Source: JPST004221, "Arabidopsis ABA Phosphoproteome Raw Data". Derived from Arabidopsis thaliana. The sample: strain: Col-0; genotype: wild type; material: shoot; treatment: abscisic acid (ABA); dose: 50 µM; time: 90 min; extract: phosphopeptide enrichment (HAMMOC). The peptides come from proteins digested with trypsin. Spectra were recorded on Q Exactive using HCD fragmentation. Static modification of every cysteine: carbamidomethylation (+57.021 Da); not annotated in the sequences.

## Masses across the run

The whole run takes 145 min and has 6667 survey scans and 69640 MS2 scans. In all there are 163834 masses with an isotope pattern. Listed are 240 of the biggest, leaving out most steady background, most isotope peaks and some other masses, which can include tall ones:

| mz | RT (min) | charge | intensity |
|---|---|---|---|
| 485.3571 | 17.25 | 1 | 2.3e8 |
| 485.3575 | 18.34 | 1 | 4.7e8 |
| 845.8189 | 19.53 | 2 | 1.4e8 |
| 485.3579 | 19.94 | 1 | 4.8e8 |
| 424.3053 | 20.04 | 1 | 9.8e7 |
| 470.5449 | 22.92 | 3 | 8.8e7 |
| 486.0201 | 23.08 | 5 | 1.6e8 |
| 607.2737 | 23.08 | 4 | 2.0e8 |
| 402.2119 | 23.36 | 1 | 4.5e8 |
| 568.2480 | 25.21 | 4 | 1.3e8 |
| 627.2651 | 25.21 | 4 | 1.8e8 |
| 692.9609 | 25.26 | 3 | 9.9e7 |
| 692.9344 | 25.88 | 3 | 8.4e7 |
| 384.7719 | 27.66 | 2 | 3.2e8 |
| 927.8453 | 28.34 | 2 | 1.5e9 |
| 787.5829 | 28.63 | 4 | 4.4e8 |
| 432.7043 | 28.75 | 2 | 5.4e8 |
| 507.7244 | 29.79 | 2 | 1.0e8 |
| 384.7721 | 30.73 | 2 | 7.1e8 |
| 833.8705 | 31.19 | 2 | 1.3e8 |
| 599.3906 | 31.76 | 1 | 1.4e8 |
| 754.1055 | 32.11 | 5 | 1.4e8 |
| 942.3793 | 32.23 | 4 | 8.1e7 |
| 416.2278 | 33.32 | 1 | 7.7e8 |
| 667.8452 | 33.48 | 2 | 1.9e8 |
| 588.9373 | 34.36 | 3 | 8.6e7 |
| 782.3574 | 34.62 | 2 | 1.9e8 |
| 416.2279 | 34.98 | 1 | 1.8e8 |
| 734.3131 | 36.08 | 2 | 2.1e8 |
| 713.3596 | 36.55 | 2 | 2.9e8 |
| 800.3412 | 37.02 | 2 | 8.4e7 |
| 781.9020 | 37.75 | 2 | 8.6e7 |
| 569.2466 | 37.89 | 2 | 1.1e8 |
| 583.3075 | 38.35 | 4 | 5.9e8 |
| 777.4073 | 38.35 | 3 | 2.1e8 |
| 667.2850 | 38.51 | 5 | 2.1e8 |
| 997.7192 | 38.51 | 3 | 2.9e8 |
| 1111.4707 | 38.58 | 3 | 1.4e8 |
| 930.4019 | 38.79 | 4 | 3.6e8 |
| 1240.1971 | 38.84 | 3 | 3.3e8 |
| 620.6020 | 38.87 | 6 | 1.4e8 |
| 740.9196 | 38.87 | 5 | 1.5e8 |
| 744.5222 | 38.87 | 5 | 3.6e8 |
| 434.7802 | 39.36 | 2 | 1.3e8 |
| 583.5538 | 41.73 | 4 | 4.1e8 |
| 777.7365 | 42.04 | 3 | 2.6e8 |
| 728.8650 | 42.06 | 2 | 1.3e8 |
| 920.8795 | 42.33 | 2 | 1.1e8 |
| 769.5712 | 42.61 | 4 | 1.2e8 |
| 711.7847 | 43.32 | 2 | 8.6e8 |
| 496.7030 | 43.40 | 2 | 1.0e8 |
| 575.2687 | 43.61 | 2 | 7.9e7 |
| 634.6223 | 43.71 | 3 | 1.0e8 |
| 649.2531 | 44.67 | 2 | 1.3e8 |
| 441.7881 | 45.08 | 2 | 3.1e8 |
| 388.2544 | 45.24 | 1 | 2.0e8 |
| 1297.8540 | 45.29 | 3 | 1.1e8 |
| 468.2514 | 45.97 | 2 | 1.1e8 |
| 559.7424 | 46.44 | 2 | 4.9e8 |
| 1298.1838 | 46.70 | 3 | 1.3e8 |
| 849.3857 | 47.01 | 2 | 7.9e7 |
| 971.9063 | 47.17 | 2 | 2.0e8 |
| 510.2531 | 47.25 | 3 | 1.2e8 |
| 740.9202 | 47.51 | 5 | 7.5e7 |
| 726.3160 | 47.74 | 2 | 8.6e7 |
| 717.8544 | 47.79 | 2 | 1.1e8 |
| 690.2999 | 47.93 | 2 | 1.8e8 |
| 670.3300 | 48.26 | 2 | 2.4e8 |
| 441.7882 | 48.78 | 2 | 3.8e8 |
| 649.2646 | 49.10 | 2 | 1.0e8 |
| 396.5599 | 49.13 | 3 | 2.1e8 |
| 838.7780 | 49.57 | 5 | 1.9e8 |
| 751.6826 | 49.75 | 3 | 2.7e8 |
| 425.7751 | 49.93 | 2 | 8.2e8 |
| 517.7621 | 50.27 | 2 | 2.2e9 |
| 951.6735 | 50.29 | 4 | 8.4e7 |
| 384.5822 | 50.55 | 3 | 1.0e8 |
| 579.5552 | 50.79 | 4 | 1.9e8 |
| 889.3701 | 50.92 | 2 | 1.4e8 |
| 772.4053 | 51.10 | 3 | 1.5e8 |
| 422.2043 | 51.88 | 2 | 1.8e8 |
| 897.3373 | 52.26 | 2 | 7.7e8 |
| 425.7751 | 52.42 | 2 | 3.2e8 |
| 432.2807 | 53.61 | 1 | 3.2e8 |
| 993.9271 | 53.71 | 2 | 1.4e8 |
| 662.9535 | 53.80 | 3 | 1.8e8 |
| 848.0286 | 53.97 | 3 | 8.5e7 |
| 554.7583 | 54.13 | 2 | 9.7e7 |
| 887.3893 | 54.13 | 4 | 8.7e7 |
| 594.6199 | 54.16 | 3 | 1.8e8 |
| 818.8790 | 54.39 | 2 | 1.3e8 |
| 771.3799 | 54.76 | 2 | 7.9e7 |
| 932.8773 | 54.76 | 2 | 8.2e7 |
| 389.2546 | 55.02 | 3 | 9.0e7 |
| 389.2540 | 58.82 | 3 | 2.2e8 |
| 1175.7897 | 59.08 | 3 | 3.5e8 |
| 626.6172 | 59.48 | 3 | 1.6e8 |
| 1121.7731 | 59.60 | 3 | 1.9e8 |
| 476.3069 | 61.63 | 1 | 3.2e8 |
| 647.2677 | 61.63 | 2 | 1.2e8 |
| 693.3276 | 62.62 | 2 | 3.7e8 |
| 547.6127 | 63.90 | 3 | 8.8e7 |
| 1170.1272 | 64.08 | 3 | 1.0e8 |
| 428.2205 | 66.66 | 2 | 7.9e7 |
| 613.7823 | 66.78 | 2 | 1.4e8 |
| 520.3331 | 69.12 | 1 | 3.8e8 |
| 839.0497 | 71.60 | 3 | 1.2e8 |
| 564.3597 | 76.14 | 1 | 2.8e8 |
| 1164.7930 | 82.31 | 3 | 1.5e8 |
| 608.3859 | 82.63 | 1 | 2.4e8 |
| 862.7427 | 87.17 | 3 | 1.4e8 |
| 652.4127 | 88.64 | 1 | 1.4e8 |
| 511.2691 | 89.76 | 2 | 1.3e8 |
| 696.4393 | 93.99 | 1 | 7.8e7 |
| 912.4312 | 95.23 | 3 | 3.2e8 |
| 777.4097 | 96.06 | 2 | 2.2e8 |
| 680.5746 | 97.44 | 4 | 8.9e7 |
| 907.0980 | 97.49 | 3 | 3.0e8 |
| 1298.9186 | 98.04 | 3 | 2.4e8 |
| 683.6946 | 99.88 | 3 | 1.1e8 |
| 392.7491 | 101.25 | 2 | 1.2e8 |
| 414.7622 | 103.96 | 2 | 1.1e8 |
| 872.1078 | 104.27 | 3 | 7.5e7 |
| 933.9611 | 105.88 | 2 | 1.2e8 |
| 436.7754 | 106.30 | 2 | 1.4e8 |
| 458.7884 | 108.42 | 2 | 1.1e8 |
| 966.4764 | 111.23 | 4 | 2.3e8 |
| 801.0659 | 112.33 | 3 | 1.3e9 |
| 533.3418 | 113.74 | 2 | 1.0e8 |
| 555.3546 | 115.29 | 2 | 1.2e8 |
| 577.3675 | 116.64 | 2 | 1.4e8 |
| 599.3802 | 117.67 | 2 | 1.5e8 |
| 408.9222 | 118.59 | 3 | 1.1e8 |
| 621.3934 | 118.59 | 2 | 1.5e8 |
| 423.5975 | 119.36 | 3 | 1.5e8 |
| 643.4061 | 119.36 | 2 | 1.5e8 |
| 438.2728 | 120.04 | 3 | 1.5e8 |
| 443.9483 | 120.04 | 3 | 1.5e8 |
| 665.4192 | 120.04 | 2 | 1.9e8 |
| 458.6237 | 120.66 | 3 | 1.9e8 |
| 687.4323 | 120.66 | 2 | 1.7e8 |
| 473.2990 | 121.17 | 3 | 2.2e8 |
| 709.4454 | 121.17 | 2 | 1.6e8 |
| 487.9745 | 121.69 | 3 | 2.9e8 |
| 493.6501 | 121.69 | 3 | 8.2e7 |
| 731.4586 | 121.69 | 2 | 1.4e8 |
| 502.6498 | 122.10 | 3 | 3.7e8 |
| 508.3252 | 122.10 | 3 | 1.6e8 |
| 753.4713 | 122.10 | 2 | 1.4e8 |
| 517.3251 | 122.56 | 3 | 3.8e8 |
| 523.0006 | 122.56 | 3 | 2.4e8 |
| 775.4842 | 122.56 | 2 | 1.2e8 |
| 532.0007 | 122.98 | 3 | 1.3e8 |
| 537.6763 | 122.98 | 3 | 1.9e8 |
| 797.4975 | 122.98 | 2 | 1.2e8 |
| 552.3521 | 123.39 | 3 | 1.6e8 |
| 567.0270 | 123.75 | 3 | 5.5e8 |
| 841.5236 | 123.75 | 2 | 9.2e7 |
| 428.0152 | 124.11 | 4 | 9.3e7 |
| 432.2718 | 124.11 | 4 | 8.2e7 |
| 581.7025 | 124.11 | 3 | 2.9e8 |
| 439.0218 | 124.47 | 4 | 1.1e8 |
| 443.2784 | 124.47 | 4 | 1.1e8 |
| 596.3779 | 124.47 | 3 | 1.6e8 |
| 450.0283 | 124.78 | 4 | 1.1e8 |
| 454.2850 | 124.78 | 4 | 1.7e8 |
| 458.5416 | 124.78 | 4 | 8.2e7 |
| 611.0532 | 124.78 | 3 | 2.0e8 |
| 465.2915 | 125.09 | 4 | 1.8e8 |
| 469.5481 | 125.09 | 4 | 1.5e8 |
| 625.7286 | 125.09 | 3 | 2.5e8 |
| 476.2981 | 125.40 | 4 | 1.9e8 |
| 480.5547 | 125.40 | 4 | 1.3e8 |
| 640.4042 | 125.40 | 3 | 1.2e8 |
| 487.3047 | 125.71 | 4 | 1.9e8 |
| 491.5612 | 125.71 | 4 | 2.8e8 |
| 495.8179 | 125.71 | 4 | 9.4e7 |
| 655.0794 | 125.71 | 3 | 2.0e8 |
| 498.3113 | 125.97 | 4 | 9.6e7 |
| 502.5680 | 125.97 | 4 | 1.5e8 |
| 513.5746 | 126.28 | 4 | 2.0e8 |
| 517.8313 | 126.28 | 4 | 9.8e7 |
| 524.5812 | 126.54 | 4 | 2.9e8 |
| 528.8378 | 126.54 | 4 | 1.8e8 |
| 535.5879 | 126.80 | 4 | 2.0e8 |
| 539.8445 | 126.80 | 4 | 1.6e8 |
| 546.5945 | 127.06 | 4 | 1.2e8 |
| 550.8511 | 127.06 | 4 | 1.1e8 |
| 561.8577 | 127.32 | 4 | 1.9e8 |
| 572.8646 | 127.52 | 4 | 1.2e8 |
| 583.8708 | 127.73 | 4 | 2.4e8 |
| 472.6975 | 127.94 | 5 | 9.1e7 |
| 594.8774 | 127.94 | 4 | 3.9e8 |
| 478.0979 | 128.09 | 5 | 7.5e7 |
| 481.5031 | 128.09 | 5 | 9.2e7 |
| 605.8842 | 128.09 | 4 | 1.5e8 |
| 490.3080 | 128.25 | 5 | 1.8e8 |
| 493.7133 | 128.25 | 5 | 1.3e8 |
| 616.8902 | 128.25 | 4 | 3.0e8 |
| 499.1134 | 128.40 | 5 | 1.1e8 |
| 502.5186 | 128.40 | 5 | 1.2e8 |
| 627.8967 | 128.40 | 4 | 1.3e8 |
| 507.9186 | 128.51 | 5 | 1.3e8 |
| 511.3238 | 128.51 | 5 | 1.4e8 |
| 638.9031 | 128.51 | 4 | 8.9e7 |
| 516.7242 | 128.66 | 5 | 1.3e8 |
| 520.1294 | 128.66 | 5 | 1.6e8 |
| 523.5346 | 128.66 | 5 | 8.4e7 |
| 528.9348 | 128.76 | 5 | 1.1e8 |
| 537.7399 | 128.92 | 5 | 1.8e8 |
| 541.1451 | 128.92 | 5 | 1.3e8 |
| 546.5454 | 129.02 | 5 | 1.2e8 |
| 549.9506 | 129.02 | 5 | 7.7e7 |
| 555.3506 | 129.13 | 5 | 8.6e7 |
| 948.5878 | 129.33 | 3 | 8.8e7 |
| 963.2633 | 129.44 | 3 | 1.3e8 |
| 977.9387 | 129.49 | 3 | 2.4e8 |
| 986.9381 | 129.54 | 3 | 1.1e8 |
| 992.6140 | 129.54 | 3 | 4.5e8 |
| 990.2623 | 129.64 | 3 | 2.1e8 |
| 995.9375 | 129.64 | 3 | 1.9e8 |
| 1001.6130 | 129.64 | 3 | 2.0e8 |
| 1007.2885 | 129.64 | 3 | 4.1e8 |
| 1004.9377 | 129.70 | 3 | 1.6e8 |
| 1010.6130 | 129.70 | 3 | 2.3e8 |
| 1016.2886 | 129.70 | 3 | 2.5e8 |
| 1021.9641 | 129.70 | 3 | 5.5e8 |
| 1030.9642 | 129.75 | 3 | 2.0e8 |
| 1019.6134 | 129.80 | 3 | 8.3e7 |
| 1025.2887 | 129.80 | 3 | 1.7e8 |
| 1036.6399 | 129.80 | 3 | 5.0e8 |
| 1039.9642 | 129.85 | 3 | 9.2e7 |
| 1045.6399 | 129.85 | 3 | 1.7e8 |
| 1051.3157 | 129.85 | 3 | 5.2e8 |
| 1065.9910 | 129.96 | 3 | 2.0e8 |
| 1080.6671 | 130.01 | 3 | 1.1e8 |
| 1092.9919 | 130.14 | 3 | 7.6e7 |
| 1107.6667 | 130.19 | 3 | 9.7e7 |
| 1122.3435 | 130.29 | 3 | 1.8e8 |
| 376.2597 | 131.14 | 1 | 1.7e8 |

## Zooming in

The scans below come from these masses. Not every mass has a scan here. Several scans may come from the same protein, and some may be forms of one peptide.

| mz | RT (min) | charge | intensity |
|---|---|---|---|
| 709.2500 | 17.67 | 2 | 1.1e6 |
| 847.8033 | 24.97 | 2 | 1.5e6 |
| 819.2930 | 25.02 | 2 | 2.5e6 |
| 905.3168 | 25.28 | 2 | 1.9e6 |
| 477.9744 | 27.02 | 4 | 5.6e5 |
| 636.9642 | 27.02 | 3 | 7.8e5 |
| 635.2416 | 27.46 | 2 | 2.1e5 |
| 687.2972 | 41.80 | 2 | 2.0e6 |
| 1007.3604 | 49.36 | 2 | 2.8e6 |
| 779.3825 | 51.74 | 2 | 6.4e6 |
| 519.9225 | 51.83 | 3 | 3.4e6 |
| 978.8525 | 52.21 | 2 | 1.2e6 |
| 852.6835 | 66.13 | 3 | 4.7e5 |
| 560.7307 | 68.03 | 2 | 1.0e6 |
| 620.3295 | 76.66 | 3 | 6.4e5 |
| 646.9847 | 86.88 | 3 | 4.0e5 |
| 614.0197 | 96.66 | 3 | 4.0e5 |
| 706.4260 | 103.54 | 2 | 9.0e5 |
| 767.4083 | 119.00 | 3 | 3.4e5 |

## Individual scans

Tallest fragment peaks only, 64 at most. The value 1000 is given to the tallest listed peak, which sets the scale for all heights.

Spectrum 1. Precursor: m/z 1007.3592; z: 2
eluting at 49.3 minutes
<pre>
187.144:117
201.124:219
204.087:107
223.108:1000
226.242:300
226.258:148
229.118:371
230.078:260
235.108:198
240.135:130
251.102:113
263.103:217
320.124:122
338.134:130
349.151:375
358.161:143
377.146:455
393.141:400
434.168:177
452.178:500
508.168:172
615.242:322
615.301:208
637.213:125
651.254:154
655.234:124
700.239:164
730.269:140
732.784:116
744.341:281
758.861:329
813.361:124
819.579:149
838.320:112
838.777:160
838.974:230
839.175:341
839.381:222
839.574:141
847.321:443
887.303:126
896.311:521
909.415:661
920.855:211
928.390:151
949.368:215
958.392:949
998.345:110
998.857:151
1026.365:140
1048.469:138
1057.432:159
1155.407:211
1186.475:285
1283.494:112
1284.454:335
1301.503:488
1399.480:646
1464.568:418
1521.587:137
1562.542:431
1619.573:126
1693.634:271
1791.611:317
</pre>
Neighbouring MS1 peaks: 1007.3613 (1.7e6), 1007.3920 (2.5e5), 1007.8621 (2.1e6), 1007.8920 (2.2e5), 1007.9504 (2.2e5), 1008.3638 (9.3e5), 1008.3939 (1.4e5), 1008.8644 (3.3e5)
Peptide call: VEEKEES(+79.97)DEEDYGGDFG
Probability: 0.99
Fragment annotation: y2+ = 223.108, b11+ = 1399.480, b15++ = 896.311, y5+ = 452.178, b11-H3PO4+ = 1301.503, y4-H2O+ = 377.146, b15-H3PO4++ = 847.321, b12+ = 1562.542, b12-H3PO4+ = 1464.568, internal DYGG = 393.141, b2+ = 229.118, b10+ = 1284.454, y6+ = 615.242, b15+ = 1791.611, b10-H3PO4+ = 1186.475, b6+ = 744.341, b15-H3PO4+ = 1693.634, internal GGD = 230.078, a2+ = 201.124, internal DF = 263.103, b9+ = 1155.407, b16-H3PO4++ = 920.855, b5+ = 615.301, internal DF-CO = 235.108, y5-H2O+ = 434.168, b11++ = 700.239, b9-H3PO4+ = 1057.432, b11-H3PO4++ = 651.254, b8-H3PO4+ = 928.390, b3+ = 358.161, b8+ = 1026.365, y7+ = 730.269, b13-H3PO4+ = 1521.587, y3+ = 338.134, b13+ = 1619.573, b15-H2O++ = 887.303, b7-H3PO4+ = 813.361, y3-H2O+ = 320.124, b12-H3PO4++ = 732.784

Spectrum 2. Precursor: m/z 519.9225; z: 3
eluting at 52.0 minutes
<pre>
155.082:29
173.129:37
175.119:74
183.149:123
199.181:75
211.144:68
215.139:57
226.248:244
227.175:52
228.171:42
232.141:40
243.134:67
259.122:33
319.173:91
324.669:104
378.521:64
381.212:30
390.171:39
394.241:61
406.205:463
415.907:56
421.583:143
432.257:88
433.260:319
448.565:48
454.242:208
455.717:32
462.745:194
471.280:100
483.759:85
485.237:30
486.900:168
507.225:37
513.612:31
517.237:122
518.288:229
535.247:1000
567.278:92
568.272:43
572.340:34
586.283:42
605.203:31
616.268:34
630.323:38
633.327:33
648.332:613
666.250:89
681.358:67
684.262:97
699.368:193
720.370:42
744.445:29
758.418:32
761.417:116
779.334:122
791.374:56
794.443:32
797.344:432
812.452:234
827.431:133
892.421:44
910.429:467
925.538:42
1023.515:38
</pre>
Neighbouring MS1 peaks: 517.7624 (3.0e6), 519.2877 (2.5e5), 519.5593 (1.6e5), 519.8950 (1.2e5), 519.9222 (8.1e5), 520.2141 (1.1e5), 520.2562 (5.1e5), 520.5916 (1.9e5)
Peptide call: KSES(+79.97)ATLLIESSGR
Probability: 0.55
Not ruled out: KS(+79.97)ESATLLIESSGR [0.45]
Same sequence; the site is what is uncertain.
Fragment annotation (first sequence): y5+ = 535.247, y6+ = 648.332, b8+ = 910.429, y4+ = 406.205, b7+ = 797.344, b8-H3PO4+ = 812.452, b7-H3PO4+ = 699.368, y5-H2O+ = 517.237, b7-H2O+ = 779.334, y7+ = 761.417, y6++ = 324.669, b6+ = 684.262, y3+ = 319.173, b6-H2O+ = 666.250, internal LL-CO = 199.181, y1+ = 175.119, internal IE = 243.134, internal TL = 215.139, internal LL = 227.175, b8-H2O+ = 892.421, b10-NH3++ = 568.272, b6-H3PO4+ = 586.283, b9-H3PO4+ = 925.538, y2+ = 232.141, b7-H2O++ = 390.171, b9+ = 1023.515, y6-H2O+ = 630.323, y5-H2O++ = 259.122, b8++ = 455.717, y7++ = 381.212, b5-H3PO4+ = 485.237

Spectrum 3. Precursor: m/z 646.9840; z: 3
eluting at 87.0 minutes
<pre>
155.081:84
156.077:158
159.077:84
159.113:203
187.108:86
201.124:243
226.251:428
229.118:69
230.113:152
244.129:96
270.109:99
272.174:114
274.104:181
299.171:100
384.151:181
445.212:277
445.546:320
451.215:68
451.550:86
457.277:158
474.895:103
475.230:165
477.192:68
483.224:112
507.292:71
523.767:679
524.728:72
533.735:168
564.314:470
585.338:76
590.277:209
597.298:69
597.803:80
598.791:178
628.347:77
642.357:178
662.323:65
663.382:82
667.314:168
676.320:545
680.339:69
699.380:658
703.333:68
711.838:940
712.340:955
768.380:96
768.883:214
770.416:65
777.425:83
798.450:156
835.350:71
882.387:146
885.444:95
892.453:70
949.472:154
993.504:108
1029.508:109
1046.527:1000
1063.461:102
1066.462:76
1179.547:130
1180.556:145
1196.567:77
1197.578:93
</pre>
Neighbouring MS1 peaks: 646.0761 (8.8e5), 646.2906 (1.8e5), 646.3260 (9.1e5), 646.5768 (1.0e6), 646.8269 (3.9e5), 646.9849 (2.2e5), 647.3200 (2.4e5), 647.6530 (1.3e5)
Peptide call: FAVAS(+79.97)VAAVSADAGGGAPAAAK
Probability: 0.65
Not ruled out: FAVASVAAVS(+79.97)ADAGGGAPAAAK [0.25]
Same sequence; the site is what is uncertain.
Fragment annotation (first sequence): y9+ = 699.380, y2-NH3+ = 201.124, y8+ = 642.357, y5+ = 457.277, b9-H3PO4+ = 798.450, y11+ = 885.444, b7-H3PO4+ = 628.347, y7+ = 585.338, y10+ = 770.416

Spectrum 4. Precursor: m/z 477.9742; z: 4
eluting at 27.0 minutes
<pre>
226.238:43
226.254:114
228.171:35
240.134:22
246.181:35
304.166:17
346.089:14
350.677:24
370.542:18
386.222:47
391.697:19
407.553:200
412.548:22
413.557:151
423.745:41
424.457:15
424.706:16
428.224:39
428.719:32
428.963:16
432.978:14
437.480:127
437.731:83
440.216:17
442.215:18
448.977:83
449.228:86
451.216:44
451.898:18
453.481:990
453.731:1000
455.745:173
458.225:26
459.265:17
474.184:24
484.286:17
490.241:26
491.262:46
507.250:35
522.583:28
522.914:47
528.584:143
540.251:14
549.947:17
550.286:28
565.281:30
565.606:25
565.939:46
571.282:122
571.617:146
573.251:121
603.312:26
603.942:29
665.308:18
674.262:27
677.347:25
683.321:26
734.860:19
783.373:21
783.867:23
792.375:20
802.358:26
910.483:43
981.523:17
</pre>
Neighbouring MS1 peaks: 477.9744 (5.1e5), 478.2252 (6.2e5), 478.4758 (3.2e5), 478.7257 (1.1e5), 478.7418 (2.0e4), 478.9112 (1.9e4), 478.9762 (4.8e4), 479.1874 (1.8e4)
Peptide call: VKDDDEKAPLS(+79.97)M(+15.99)THVK
Probability: 0.95
Fragment annotation: prec-H3PO4++++ iso1 = 453.731, prec-H3PO4++++ = 453.481, y8-H3PO4++ = 455.745, b5+ = 573.251, y9-H3PO4++ = 491.262, b8++ = 451.216, y8-H3PO4+ = 910.483, b2+ = 228.171, y2+ = 246.181, y15+++ = 603.942, b4+ = 458.225, y12-H3PO4++ = 677.347, y6-H3PO4++ = 350.677, internal KDDD = 474.184, b14-H3PO4++ = 783.373, y14-H3PO4++ = 792.375, y13-H3PO4++ = 734.860, b8-H2O++ = 442.215, y4+ = 484.286, b4-H2O+ = 440.216, y9-H3PO4+ = 981.523, y9++ = 540.251, internal DDD = 346.089

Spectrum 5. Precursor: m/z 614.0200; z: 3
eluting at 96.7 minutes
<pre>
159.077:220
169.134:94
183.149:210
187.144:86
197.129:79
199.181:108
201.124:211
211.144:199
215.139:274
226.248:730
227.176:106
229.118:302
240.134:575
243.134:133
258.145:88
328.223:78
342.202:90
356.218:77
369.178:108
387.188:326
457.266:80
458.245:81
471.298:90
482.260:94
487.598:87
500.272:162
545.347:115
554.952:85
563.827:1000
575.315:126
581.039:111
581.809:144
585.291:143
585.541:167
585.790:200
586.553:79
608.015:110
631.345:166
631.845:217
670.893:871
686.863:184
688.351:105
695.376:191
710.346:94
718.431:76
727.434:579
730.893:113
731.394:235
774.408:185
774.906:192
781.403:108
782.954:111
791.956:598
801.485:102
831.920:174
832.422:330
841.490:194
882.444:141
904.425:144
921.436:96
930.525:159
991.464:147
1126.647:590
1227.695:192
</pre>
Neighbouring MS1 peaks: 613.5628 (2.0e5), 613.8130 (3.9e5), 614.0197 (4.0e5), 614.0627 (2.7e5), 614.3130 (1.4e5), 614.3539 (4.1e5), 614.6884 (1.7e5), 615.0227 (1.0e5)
Peptide call: GTVEIITPVELIKQGDK
Probability: 0.99
Fragment annotation: y10++ = 563.827, y12++ = 670.893, y14++ = 791.956, y10+ = 1126.647, y13++ = 727.434, b3-H2O+ = 240.134, b4+ = 387.188, internal VE = 229.118, internal IT = 215.139, b2+ = 159.077, internal TV = 201.124, y15++ = 841.490, y11+ = 1227.695, b5+ = 500.272, y8+ = 930.525, internal EI = 243.134, y5+ = 575.315, y14-H2O++ = 782.954, prec-H2O+++ = 608.015, internal II-CO = 199.181, b4-H2O+ = 369.178, internal II = 227.176, y7+ = 801.485, internal PV-CO = 169.134, b5-H2O+ = 482.260, internal VEI = 342.202, b3+ = 258.145, internal IT-CO = 187.144, internal EIIT = 457.266, internal PV = 197.129, internal IIT = 328.223, internal EII = 356.218, y13-H2O++ = 718.431
Likely co-fragmented peptide: LPLFGCTDSAQVLKEVEECKK, charge 4, m/z 613.56; its peaks: b2+ = 211.144, b4+ = 471.298, b6+ = 688.351, b8+ = 904.425, y7+ = 921.436

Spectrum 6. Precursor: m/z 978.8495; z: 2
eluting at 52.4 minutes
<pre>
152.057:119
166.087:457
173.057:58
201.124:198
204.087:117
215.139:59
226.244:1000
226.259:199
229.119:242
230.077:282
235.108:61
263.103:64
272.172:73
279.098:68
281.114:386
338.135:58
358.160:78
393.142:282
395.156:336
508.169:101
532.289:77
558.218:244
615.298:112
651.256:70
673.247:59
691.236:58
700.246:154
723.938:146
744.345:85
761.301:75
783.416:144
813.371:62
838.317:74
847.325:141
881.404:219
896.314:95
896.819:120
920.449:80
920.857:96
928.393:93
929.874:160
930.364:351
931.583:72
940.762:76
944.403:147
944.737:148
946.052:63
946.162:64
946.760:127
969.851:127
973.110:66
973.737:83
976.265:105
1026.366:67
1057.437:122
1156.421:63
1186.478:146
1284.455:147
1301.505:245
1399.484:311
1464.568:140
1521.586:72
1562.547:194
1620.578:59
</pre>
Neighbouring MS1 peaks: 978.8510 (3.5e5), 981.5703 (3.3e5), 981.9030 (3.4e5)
Compared with scan 1, the neutral mass is about 57.02 Da lighter. The peaks in common include scan 1's b5+, b6+, b8+, b10+, b11+, b11++, b12+ and b15++. Moved by the same mass: scan 1's y2+ to 166.087 (y1+ here), y3+ to 281.114 (y2+ here), y5+ to 395.156 (y4+ here), y6+ to 558.218 (y5+ here), y7+ to 673.247 (y6+ here).
Peptide call: VEEKEES(+79.97)DEEDYGGDF
Probability: 0.99
Fragment annotation: y1+ = 166.087, y2+ = 281.114, y4+ = 395.156, b11+ = 1399.484, internal DYGG = 393.142, internal GGD = 230.077, b11-H3PO4+ = 1301.505, y5+ = 558.218, b2+ = 229.119, a2+ = 201.124, b12+ = 1562.547, b11++ = 700.246, b10+ = 1284.455, b10-H3PO4+ = 1186.478, b15-H3PO4++ = 847.325, b12-H3PO4+ = 1464.568, prec-H2O++ = 969.851, b9-H3PO4+ = 1057.437, b15++ iso1 = 896.819, b5+ = 615.298, b15++ = 896.314, b8-H3PO4+ = 928.393, b6+ = 744.345, b3+ = 358.160, b13-H3PO4++ = 761.301, b13-H3PO4+ = 1521.586, b11-H3PO4++ = 651.256, internal DY = 279.098, b8+ = 1026.366, y2-H2O+ = 263.103, b7-H3PO4+ = 813.371, y6+ = 673.247, internal GD = 173.057, b11-H2O++ = 691.236, y3+ = 338.135

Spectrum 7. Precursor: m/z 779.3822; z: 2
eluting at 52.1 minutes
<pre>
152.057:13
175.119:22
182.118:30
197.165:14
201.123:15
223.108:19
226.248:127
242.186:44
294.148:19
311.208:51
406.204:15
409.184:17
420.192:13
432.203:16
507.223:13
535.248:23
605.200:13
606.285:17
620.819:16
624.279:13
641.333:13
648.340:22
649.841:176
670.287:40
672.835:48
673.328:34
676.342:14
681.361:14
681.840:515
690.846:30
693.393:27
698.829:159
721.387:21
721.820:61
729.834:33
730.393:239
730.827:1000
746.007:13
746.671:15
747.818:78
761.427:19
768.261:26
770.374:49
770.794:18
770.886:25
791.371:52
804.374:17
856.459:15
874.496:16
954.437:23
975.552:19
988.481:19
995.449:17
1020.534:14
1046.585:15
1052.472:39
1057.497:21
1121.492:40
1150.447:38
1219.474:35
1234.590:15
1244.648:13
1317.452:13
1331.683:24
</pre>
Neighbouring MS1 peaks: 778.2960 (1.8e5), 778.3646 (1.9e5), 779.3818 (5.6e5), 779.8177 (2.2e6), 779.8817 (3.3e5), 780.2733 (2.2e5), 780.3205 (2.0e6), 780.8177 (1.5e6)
Peptide call: KSES(+79.97)ATLLIESSGR
Probability: 0.65
Not ruled out: KS(+79.97)ESATLLIESSGR [0.20]
Same sequence; the site is what is uncertain.
Fragment annotation (first sequence): prec-H3PO4++ = 730.393, prec-H2O++ = 770.374, y13-H3PO4+ = 1331.683, y5+ = 535.248, y6+ = 648.340, y1+ = 175.119, y7+ = 761.427, y9+ = 975.552, y8+ = 874.496, y10+ = 1046.585, y4+ = 406.204, y12-H3PO4+ = 1244.648

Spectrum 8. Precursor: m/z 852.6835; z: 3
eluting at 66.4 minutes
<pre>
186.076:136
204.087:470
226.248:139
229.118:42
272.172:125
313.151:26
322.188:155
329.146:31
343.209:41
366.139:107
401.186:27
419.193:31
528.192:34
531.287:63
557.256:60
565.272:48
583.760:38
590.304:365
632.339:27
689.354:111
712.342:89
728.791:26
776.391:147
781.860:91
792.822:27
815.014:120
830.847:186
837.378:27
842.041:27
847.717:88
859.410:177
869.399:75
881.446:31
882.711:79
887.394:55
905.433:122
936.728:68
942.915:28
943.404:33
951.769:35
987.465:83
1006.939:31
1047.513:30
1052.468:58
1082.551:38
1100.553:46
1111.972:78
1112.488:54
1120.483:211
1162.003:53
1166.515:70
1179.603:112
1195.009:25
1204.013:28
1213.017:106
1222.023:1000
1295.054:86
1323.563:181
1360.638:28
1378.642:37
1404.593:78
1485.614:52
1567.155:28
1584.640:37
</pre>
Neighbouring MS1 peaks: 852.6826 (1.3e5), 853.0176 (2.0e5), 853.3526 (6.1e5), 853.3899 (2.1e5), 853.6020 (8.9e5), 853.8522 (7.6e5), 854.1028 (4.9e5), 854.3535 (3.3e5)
Peptide call: AM(+15.99)S(+79.97)LQMDSTSLENM(+15.99)ESGTSTAPR
Probability: 0.75
Not ruled out: AMSLQM(+15.99)DSTS(+79.97)LENM(+15.99)ESGTSTAPR [0.10]; AMS(+79.97)LQM(+15.99)DSTSLENM(+15.99)ESGTSTAPR [0.05]; AMSLQM(+15.99)DS(+79.97)TSLENM(+15.99)ESGTSTAPR [0.05]
Same sequence; the site is what is uncertain.
Fragment annotation (first sequence): y8+ = 776.391, y2+ = 272.172, y9+ = 905.433, y7+ = 689.354, y11+ = 1166.515, y5+ = 531.287, y10+ = 1052.468, y3+ = 343.209, y11++ = 583.760, y6+ = 632.339, b4-H3PO4+ = 401.186

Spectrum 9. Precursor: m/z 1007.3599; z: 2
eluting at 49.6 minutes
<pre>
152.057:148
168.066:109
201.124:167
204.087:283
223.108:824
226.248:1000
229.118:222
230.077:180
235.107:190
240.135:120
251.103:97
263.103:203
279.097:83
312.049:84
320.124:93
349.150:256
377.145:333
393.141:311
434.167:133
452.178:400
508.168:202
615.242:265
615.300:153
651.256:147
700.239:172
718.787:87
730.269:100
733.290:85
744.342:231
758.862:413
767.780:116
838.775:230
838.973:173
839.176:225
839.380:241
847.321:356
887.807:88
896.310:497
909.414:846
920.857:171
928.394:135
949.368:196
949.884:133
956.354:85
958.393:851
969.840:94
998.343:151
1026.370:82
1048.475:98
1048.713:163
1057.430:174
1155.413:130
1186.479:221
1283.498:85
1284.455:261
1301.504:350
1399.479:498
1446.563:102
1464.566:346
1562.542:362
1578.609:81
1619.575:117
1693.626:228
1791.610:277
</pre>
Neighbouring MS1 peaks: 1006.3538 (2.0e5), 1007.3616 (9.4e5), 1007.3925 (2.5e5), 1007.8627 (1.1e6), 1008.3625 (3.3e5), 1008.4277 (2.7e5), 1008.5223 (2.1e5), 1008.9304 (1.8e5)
The same precursor as scan 1 and at about the same time. The peaks in common include that scan's b12+, b13+, b15+, b15++, y2+, y5+, y6+ and y7+.
Peptide call: VEEKEES(+79.97)DEEDYGGDFG
Probability: 0.99
Fragment annotation: y2+ = 223.108, b11+ = 1399.479, b15++ = 896.310, y5+ = 452.178, b12+ = 1562.542, b15-H3PO4++ = 847.321, b11-H3PO4+ = 1301.504, b12-H3PO4+ = 1464.566, y4-H2O+ = 377.145, internal DYGG = 393.141, b15+ = 1791.610, y6+ = 615.242, b10+ = 1284.455, b6+ = 744.342, b15-H3PO4+ = 1693.626, b2+ = 229.118, b10-H3PO4+ = 1186.479, internal DF = 263.103, internal DF-CO = 235.107, internal GGD = 230.077, b9-H3PO4+ = 1057.430, b11++ = 700.239, b16-H3PO4++ = 920.857, a2+ = 201.124, b5+ = 615.300, b11-H3PO4++ = 651.256, b8-H3PO4+ = 928.394, y5-H2O+ = 434.167, b9+ = 1155.413, b13+ = 1619.575, y7+ = 730.269, internal DY-CO = 251.103, b16++ = 969.840, y3-H2O+ = 320.124, internal DY = 279.097, b8+ = 1026.370, b14-H3PO4+ = 1578.609

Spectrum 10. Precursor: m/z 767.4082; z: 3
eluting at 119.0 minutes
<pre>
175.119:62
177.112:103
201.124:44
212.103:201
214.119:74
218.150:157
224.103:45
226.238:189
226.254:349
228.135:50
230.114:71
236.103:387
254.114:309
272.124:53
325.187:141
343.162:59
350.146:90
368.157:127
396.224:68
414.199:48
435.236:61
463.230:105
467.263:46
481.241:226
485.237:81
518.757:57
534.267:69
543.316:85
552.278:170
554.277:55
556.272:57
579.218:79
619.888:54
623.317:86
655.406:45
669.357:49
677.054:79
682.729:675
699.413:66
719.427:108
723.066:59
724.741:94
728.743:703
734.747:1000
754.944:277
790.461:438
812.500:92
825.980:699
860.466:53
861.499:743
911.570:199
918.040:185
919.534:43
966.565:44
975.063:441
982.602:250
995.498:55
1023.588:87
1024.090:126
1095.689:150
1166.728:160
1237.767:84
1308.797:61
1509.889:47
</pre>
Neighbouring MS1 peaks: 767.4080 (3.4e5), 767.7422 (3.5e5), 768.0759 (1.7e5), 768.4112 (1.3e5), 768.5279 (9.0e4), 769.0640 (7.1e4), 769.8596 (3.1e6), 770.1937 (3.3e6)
Peptide call: SS(+79.97)PNLAAAAEAAALAVIRPVEAK
Probability: 0.55
Not ruled out: S(+79.97)SPNLAAAAEAAALAVIRPVEAK [0.45]
Same sequence; the site is what is uncertain.
Fragment annotation (first sequence): prec-H3PO4+++ = 734.747, y18++ = 861.499, y17++ = 825.980, y21+++ = 682.729, y20++ = 975.063, y16++ = 790.461, b3-H3PO4+ = 254.114, y15++ = 754.944, y9+ = 982.602, b5-H3PO4+ = 481.241, internal PN = 212.103, y8+ = 911.570, y19++ = 918.040, b6-H3PO4+ = 552.278, y11+ = 1166.728, y2+ = 218.150, y10+ = 1095.689, internal PNL = 325.187, b4-H3PO4+ = 368.157, y21++ iso1 = 1024.090, y14++ = 719.427, y7+ = 812.500, y21++ = 1023.588, b7-H3PO4+ = 623.317, y5+ = 543.316, y12+ = 1237.767, b5+ = 579.218, internal AAA = 214.119, internal PNLA = 396.224, y6+ = 699.413, y13+ = 1308.797, internal AAAE = 343.162, internal AAE = 272.124, internal NL = 228.135, internal PNLAA = 467.263, y2-NH3+ = 201.124

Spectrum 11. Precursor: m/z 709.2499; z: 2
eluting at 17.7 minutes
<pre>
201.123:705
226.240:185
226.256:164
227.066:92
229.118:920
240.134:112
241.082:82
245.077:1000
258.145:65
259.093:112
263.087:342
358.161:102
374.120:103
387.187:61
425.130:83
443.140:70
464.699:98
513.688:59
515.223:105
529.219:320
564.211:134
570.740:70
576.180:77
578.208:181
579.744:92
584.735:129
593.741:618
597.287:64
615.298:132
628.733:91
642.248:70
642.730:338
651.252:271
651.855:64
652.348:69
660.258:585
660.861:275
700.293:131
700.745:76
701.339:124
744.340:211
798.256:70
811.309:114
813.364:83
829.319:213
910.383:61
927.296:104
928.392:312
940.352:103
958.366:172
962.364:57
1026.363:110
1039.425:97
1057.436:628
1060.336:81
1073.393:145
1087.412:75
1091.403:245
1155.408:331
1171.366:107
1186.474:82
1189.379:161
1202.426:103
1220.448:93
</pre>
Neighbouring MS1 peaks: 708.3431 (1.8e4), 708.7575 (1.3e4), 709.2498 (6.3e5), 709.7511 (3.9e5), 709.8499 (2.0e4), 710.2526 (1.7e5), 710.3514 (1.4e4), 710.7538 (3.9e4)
Compared with scan 6, the neutral mass is about 539.20 Da lighter. Shared peaks include scan 6's b2+, b3+, b5+, b6+ and b8+.
Peptide call: VEEKEES(+79.97)DEED
Probability: 0.99
Fragment annotation: y2-H2O+ = 245.077, b2+ = 229.118, a2+ = 201.123, b9-H3PO4+ = 1057.436, b10-H3PO4++ = 593.741, prec-H3PO4++ = 660.258, y2+ = 263.087, b10++ = 642.730, b9+ = 1155.408, b9-H3PO4++ = 529.219, b8-H3PO4+ = 928.392, y9-H3PO4+ = 1091.403, b6+ = 744.340, b9++ = 578.208, y9+ = 1189.379, b5+ = 615.298, internal EK-H2O = 240.134, internal EE = 259.093, b8+ = 1026.363, y9-H2O+ = 1171.366, y3-H2O+ = 374.120, b3+ = 358.161, b8-H3PO4++ = 464.699, y10-H3PO4+ = 1220.448, b7-H3PO4+ = 813.364, b10-H3PO4+ = 1186.474, internal EE-H2O = 241.082, y8+ = 1060.336, y5-H3PO4+ = 576.180, internal EK = 258.145, b5-H2O+ = 597.287, internal EEK = 387.187, b8++ = 513.688, y8-H3PO4+ = 962.364

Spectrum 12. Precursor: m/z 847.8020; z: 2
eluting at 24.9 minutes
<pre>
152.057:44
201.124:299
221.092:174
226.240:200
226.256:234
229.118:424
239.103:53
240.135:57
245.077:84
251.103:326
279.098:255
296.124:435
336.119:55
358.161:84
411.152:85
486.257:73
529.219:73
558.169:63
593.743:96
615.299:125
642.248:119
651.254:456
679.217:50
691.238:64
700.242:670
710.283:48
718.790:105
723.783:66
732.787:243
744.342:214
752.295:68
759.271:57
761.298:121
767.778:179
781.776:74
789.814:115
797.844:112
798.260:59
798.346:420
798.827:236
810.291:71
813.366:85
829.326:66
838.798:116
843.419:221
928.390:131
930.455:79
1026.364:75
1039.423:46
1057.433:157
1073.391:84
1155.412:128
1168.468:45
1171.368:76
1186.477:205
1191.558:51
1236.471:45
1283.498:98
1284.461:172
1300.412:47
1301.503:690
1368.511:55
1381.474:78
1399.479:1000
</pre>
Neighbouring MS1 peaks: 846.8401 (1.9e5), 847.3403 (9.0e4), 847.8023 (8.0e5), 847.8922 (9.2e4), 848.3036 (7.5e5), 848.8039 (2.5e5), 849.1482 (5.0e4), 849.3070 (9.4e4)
Relative to scan 6, this peptide measures about 262.10 Da lighter. Recurring here: scan 6's b2+, b3+, b5+, b6+, b8+, b10+, b11+ and b11++. Moved by the same mass: scan 6's y5+ to 296.124 (y3+ here), y6+ to 411.152 (y4+ here).
Peptide call: VEEKEES(+79.97)DEEDYGG
Probability: 0.99
Fragment annotation: b11+ = 1399.479, b11-H3PO4+ = 1301.503, b11++ = 700.242, b11-H3PO4++ = 651.254, y3+ = 296.124, b2+ = 229.118, internal DY-CO = 251.103, a2+ = 201.124, internal DY = 279.098, b12-H3PO4++ = 732.787, b6+ = 744.342, b10-H3PO4+ = 1186.477, internal YG = 221.092, b10+ = 1284.461, b9-H3PO4+ = 1057.433, b8-H3PO4+ = 928.390, b9+ = 1155.412, b5+ = 615.299, b13-H3PO4++ = 761.298, prec-H2O++ = 838.798, b10-H3PO4++ = 593.743, y4+ = 411.152, b7-H3PO4+ = 813.366, internal DE = 245.077, b3+ = 358.161, b11-H2O+ = 1381.474, b8+ = 1026.364, b12++ = 781.776, b4+ = 486.257, b9-H3PO4++ = 529.219, b13++ = 810.291, b11-H2O++ = 691.238, y13++ = 798.260, y12-H3PO4+ = 1368.511, internal DYG = 336.119

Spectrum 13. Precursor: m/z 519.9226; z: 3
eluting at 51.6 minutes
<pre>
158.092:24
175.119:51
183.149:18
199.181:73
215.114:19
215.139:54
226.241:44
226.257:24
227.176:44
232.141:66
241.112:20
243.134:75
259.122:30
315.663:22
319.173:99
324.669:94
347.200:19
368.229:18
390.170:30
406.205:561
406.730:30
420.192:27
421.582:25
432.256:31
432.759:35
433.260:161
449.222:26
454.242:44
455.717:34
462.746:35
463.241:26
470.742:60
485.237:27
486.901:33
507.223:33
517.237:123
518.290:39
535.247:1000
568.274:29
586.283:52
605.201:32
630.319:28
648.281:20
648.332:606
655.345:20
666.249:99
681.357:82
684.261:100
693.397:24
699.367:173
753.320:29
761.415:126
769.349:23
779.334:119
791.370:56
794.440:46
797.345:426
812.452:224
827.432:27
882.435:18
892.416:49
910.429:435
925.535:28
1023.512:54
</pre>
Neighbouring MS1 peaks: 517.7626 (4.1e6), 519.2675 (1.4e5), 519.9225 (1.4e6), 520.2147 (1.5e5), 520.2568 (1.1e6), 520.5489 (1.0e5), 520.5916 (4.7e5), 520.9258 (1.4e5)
Peptide call: KSES(+79.97)ATLLIESSGR
Probability: 0.55
Not ruled out: KS(+79.97)ESATLLIESSGR [0.40]
Same sequence; the site is what is uncertain.
Fragment annotation (first sequence): y5+ = 535.247, y6+ = 648.332, y4+ = 406.205, b8+ = 910.429, b7+ = 797.345, b8-H3PO4+ = 812.452, b7-H3PO4+ = 699.367, y7+ = 761.415, y5-H2O+ = 517.237, b7-H2O+ = 779.334, b6+ = 684.261, y3+ = 319.173, b6-H2O+ = 666.249, y6++ = 324.669, internal IE = 243.134, internal LL-CO = 199.181, y2+ = 232.141, b9+ = 1023.512, internal TL = 215.139, b6-H3PO4+ = 586.283, y1+ = 175.119, b8-H2O+ = 892.416, internal LL = 227.176, b8++ = 455.717, b8-H3PO4++ = 406.730, y5-H2O++ = 259.122, b7-H2O++ = 390.170, b10-NH3++ = 568.274, y6-H2O+ = 630.319, b9-H3PO4+ = 925.535, b5-H3PO4+ = 485.237, y1-NH3+ = 158.092, a7+ = 769.349, y6-H2O++ = 315.663, y2-NH3+ = 215.114, a8+ = 882.435

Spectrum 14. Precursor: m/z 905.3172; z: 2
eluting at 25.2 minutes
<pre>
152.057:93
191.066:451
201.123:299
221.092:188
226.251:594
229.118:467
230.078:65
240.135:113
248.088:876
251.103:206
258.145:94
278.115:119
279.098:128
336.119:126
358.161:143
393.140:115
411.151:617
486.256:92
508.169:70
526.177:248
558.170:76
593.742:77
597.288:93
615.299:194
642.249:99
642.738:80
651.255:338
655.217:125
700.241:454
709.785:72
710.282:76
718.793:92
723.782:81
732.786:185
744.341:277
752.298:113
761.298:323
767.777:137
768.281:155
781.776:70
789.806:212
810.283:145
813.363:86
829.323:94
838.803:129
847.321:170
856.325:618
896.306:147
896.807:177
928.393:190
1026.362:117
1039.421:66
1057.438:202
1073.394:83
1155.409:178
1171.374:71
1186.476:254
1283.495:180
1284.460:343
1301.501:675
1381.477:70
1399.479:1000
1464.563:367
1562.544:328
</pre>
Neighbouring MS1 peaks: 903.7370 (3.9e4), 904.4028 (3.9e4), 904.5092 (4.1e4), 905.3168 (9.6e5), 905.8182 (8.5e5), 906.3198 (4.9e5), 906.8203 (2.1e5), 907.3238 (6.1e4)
Relative to scan 12, this peptide measures about 115.03 Da heavier. The peaks in common include that scan's b6+, b8+, b9+, b10+, b11+, b11++, b12++ and b13++. Moved by the same mass: that scan's y3+ to 411.151 (y4+ here), y4+ to 526.177 (y5+ here).
Peptide call: VEEKEES(+79.97)DEEDYGGD
Probability: 0.99
Fragment annotation: b11+ = 1399.479, y3+ = 248.088, b11-H3PO4+ = 1301.501, prec-H3PO4++ = 856.325, y4+ = 411.151, b2+ = 229.118, b11++ = 700.241, y2+ = 191.066, b12-H3PO4+ = 1464.563, b10+ = 1284.460, b11-H3PO4++ = 651.255, b12+ = 1562.544, b13-H3PO4++ = 761.298, a2+ = 201.123, b6+ = 744.341, b10-H3PO4+ = 1186.476, y5+ = 526.177, b14-H3PO4++ = 789.806, internal DY-CO = 251.103, b9-H3PO4+ = 1057.438, b5+ = 615.299, b8-H3PO4+ = 928.393, internal YG = 221.092, b12-H3PO4++ = 732.786, b9+ = 1155.409, prec-NH3++ = 896.807, prec-H2O++ = 896.306, b13++ = 810.283, b3+ = 358.161, b14++ = 838.803, internal DY = 279.098, internal DYG = 336.119, y6+ = 655.217, internal YGG = 278.115, b8+ = 1026.362, y4-H2O+ = 393.140, internal EK-H2O = 240.135, internal EK = 258.145, b5-H2O+ = 597.288, b4+ = 486.256, b7-H3PO4+ = 813.363, b10-H3PO4++ = 593.742, b12++ = 781.776, b11-H2O+ = 1381.477, y5-H2O+ = 508.169, y3-H2O+ = 230.078

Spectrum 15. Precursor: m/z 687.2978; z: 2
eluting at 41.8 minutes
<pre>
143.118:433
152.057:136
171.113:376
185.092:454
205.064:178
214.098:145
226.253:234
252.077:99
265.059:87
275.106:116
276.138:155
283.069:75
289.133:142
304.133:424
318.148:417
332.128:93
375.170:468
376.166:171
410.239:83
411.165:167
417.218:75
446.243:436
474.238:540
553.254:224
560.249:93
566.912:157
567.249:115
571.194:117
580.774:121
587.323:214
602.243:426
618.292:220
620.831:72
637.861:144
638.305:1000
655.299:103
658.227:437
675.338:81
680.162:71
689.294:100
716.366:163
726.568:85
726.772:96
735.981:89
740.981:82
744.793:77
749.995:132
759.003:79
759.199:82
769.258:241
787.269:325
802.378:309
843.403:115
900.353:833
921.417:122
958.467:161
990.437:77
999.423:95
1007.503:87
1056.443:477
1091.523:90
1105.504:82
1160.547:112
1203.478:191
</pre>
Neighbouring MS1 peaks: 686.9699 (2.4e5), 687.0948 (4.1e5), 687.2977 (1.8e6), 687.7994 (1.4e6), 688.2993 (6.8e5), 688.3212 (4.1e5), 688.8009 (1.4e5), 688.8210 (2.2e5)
Peptide call: AVM(+15.99)GVIESCKS(+79.97)P
Probability: 0.99
Fragment annotation: prec-H3PO4++ = 638.305, y7+ = 900.353, b5+ = 474.238, y9+ = 1056.443, b4+ = 375.170, y2-H3PO4+ = 185.092, y5+ = 658.227, a5+ = 446.243, a2+ = 143.118, y10++ = 602.243, internal VM(+15.99)G = 304.133, b3+ = 318.148, b2+ = 171.113, y6+ = 787.269, y7-H3PO4+ = 802.378, y6-H2O+ = 769.258, y10-H3PO4++ = 553.254, b6+ = 587.323, y10+ = 1203.478, internal M(+15.99)G = 205.064, internal SCK = 376.166, y3+ = 411.165, b7+ = 716.366, y9-H3PO4+ = 958.467, internal CK = 289.133, b11-H3PO4++ = 580.774, y4+ = 571.194, b11-H3PO4+ = 1160.547, prec-CH4SO++ = 655.299, y6-H3PO4+ = 689.294, y8+ = 999.423, y5-H3PO4+ = 560.249, b10+ = 1091.523, y2-H2O+ = 265.059, b5-CH4SO+ = 410.239, y10-H3PO4+ = 1105.504, y2+ = 283.069, internal M(+15.99)GVI = 417.218

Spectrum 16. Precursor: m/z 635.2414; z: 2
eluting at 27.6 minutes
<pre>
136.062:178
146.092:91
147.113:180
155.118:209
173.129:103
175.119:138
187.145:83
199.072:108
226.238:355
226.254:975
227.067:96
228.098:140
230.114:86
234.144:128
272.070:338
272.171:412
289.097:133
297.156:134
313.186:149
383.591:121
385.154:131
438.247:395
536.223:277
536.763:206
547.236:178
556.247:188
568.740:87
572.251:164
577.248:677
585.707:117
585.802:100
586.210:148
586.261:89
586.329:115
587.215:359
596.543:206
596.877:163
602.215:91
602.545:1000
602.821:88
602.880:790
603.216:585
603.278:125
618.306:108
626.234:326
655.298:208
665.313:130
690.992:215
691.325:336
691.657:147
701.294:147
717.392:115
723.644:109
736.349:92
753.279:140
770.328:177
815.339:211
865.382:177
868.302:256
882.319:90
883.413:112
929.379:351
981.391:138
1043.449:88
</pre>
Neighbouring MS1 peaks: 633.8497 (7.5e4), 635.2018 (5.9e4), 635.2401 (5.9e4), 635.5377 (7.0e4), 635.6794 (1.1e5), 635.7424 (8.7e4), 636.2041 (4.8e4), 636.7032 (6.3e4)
Peptide call: QCLDGCPS(+79.97)PR
Probability: 0.99
Fragment annotation: y2+ = 272.171, y4-H3PO4+ = 438.247, b2-NH3+ = 272.070, prec-H2O++ = 626.234, y4+ = 536.223, y7+ = 868.302, y6-H3PO4+ = 655.298, y7-H3PO4+ = 770.328, y6+ = 753.279, y1+ = 175.119, y8+ = 981.391, b2+ = 289.097, b3-NH3+ = 385.154, y8-H3PO4+ = 883.413, y9-H3PO4+ = 1043.449

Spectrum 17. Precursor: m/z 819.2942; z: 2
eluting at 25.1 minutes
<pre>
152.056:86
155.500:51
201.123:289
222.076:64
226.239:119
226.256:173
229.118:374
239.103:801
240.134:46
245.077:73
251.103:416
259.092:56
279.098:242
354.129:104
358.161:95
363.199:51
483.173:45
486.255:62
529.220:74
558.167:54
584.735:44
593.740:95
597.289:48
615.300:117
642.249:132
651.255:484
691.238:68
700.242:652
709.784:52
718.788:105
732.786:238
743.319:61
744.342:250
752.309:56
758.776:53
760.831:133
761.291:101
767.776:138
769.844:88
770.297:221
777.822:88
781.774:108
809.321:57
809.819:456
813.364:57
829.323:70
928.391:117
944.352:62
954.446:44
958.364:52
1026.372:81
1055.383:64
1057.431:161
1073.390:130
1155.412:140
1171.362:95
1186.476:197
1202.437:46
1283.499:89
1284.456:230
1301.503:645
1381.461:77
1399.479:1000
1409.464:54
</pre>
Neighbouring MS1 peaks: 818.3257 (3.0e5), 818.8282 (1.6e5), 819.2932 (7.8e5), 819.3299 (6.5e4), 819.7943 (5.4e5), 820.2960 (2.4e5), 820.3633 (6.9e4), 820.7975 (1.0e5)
Against scan 12, this peptide measures about 57.02 Da lighter. Shared peaks include scan 12's b5+, b6+, b8+, b9+, b10+, b11+, b11++ and b12++. Shifted by that mass: that scan's y3+ to 239.103 (y2+ here), y4+ to 354.129 (y3+ here).
Peptide call: VEEKEES(+79.97)DEEDYG
Probability: 0.99
Fragment annotation: b11+ = 1399.479, y2+ = 239.103, b11++ = 700.242, b11-H3PO4+ = 1301.503, b11-H3PO4++ = 651.255, internal DY-CO = 251.103, b2+ = 229.118, a2+ = 201.123, b6+ = 744.342, internal DY = 279.098, b12-H3PO4++ = 732.786, b10+ = 1284.456, prec-H3PO4++ = 770.297, b10-H3PO4+ = 1186.476, b9-H3PO4+ = 1057.431, b9+ = 1155.412, b8-H3PO4+ = 928.391, b5+ = 615.300, b12++ = 781.774, y3+ = 354.129, b3+ = 358.161, b10-H3PO4++ = 593.740, b8+ = 1026.372, b11-H2O+ = 1381.461, b9-H3PO4++ = 529.220, internal DE = 245.077, b11-H2O++ = 691.238, b4+ = 486.255, b7-H3PO4+ = 813.364, internal EE = 259.092, y11+ = 1409.464, b5-H2O+ = 597.289, y4+ = 483.173

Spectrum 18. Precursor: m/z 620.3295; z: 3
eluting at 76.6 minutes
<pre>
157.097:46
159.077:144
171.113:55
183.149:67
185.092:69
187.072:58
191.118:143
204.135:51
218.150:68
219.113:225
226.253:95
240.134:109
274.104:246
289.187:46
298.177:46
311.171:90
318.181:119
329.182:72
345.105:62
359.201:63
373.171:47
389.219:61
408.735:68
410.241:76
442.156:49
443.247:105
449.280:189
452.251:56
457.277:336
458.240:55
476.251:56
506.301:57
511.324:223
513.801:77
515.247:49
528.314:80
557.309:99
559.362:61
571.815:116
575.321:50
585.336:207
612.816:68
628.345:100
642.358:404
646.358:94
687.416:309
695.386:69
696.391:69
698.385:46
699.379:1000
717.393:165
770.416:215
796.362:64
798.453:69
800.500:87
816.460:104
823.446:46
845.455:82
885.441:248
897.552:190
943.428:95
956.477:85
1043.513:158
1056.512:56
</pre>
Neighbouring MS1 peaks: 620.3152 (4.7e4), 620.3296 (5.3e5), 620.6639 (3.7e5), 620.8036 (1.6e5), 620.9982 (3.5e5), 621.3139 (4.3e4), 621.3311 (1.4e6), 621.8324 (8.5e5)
Peptide call: FAVASVAAVSADAGGGAPAAAK
Probability: 0.99
Fragment annotation: y9+ = 699.379, y8+ = 642.358, y5+ = 457.277, y11+ = 885.441, internal SAD = 274.104, b2+ = 219.113, y10+ = 770.416, y7+ = 585.336, b8+ = 717.393, y13+ = 1043.513, internal AS = 159.077, a2+ = 191.118, b3+ = 318.181, internal APA = 240.134, b9+ = 816.460, b7-H2O+ = 628.345, b6-H2O+ = 557.309, b7+ = 646.358, internal APAA = 311.171, y12+ = 956.477, y6+ = 528.314, internal AVAS = 329.182, b9-H2O+ = 798.453, y2+ = 218.150, b4+ = 389.219, internal AD = 187.072, b5+ = 476.251, b5-H2O+ = 458.240, internal AV = 171.113, b6+ = 575.321, internal VSAD = 373.171, y3+ = 289.187

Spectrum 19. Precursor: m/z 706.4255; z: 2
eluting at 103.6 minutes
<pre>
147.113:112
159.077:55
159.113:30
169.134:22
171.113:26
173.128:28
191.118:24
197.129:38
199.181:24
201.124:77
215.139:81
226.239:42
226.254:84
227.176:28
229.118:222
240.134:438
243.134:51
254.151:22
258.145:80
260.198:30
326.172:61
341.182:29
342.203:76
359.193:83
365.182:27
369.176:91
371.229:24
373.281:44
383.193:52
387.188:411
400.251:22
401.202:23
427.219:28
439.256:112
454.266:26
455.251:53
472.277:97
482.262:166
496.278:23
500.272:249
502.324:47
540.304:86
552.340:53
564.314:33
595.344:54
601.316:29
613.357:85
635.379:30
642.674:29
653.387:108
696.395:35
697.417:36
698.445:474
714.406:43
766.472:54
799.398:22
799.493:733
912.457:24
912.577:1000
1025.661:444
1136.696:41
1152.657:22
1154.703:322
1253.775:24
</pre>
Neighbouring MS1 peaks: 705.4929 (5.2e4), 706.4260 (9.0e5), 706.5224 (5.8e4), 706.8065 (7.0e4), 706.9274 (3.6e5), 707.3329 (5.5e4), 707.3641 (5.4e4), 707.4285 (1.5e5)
Against scan 5, this peptide measures about 428.20 Da lighter. Recurring here: scan 5's b2+, b3+, b4+ and b5+. Moved by the same mass: that scan's y5+ to 147.113 (y1+ here), y7+ to 373.281 (y3+ here), y8+ to 502.324 (y4+ here), y10+ to 698.445 (y6+ here), y11+ to 799.493 (y7+ here).
Peptide call: GTVEIITPVELIK
Probability: 0.99
Fragment annotation: y8+ = 912.577, y7+ = 799.493, y6+ = 698.445, y9+ = 1025.661, b3-H2O+ = 240.134, b4+ = 387.188, y10+ = 1154.703, b5+ = 500.272, internal VE = 229.118, b5-H2O+ = 482.262, internal PVEL = 439.256, y1+ = 147.113, a5+ = 472.277, b4-H2O+ = 369.176, b6+ = 613.357, a4+ = 359.193, internal IT = 215.139, b3+ = 258.145, internal TV = 201.124, internal VEI = 342.203, internal PVE = 326.172, b2+ = 159.077, b6-H2O+ = 595.344, internal PVELI = 552.340, internal EI = 243.134, y4+ = 502.324, y3+ = 373.281, b7+ = 714.406, y10-H2O+ = 1136.696, internal PV = 197.129, prec-H2O++ = 697.417, b7-H2O+ = 696.395, y2+ = 260.198, internal TPVE = 427.219, internal TV-CO = 173.128, internal II = 227.176, internal II-CO = 199.181, y11+ = 1253.775, internal PV-CO = 169.134, y7++ = 400.251, b11+ = 1152.657

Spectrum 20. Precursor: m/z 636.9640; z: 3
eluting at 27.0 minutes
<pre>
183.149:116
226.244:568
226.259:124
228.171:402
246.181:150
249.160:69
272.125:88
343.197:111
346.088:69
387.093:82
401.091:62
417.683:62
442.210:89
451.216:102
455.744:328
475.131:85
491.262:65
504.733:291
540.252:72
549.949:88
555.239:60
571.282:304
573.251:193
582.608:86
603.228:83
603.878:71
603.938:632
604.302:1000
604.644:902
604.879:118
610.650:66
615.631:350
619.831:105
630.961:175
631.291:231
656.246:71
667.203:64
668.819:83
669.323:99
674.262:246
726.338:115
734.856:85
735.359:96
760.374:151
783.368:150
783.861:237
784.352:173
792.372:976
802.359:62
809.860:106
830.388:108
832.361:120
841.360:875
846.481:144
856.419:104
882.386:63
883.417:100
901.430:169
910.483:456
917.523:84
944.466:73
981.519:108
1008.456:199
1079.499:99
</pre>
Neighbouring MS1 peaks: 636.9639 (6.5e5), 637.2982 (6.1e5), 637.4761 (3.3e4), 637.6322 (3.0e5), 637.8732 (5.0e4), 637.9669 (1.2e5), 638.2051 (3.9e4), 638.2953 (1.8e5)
The same neutral mass as scan 4, in a different charge state and at about the same time. The peaks in common include that scan's b2+, b5+, b8++, y2+, y9++ and y15+++.
Peptide call: VKDDDEKAPLS(+79.97)M(+15.99)THVK
Probability: 0.55
Not ruled out: VKDDDEKAPLSM(+15.99)T(+79.97)HVK [0.45]
Same sequence; the site is what is uncertain.
Fragment annotation (first sequence): y10++ = 604.302, y14-H3PO4++ = 792.372, y14++ = 841.360, y15+++ = 603.938, y8-H3PO4+ = 910.483, b2+ = 228.171, prec-CH4SO+++ = 615.631, y8-H3PO4++ = 455.744, y8++ = 504.733, prec-NH3+++ = 631.291, y8+ = 1008.456, b5+ = 573.251, prec-H2O+++ = 630.961, b8+ = 901.430, b14-H3PO4++ = 783.368, y2+ = 246.181, b14++ = 832.361, y12++ = 726.338, b3+ = 343.197, y9-H3PO4+ = 981.519, b7+ = 830.388, y11-H3PO4++ = 619.831, y15-H3PO4++ = 856.419, b8++ = 451.216, b8-H2O+ = 883.417, y11++ iso1 = 669.323, y9+ = 1079.499, y13-H3PO4++ iso1 = 735.359, b8-H2O++ = 442.210, internal DDDE = 475.131, y13-H3PO4++ = 734.856, y11++ = 668.819, y8-CH4SO+ = 944.466, y9++ = 540.252, internal DDD = 346.088, y9-H3PO4++ = 491.262, b5-H2O+ = 555.239

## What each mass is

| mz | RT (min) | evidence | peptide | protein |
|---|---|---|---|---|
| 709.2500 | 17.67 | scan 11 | VEEKEES(+79.97)DEED | RPP0B |
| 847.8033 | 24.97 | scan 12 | VEEKEES(+79.97)DEEDYGG | RPP0B |
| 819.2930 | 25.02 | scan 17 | VEEKEES(+79.97)DEEDYG | RPP0B |
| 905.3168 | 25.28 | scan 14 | VEEKEES(+79.97)DEEDYGGD | RPP0B |
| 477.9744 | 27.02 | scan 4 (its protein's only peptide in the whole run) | VKDDDEKAPLS(+79.97)M(+15.99)THVK | CYP706A1 (rests on one peptide) |
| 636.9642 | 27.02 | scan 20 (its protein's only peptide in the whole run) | VKDDDEKAPLS(+79.97)M(+15.99)THVK (site uncertain) | CYP706A1 (rests on one peptide) |
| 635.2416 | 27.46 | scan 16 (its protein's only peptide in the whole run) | QCLDGCPS(+79.97)PR | Uncharacterized protein (A0A178VBJ2) (rests on one peptide) |
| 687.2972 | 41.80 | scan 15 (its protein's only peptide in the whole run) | AVM(+15.99)GVIESCKS(+79.97)P | WAPL1 (rests on one peptide) |
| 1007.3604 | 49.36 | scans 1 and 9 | VEEKEES(+79.97)DEEDYGGDFG | RPP0B |
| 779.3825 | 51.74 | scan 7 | KSES(+79.97)ATLLIESSGR (site uncertain) | MED17 |
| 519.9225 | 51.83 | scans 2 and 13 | KSES(+79.97)ATLLIESSGR (site uncertain) | MED17 |
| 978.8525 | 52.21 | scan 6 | VEEKEES(+79.97)DEEDYGGDF | RPP0B |
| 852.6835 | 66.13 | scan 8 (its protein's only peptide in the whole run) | AM(+15.99)S(+79.97)LQMDSTSLENM(+15.99)ESGTSTAPR (site uncertain) | LPP1 (rests on one peptide) |
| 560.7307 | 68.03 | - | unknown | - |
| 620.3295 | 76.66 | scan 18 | FAVASVAAVSADAGGGAPAAAK | RPP0B |
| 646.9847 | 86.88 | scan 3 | FAVAS(+79.97)VAAVSADAGGGAPAAAK (site uncertain) | RPP0B |
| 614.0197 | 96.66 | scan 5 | GTVEIITPVELIKQGDK | RPP0B (or a close relative) |
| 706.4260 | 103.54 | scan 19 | GTVEIITPVELIK | RPP0B (or a close relative) |
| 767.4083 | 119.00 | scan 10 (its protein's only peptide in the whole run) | SS(+79.97)PNLAAAAEAAALAVIRPVEAK (site uncertain) | XI-B (rests on one peptide) |

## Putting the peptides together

- Scans 1, 3, 5, 6, 9, 11, 12, 14, 17, 18 and 19: 9 peptides of Large ribosomal subunit protein uL10y (RPP0B, Q42112). These scans cover residues 152-168 and 277-315 of its 320 residues. 2 of the peptides could also come from a close relative.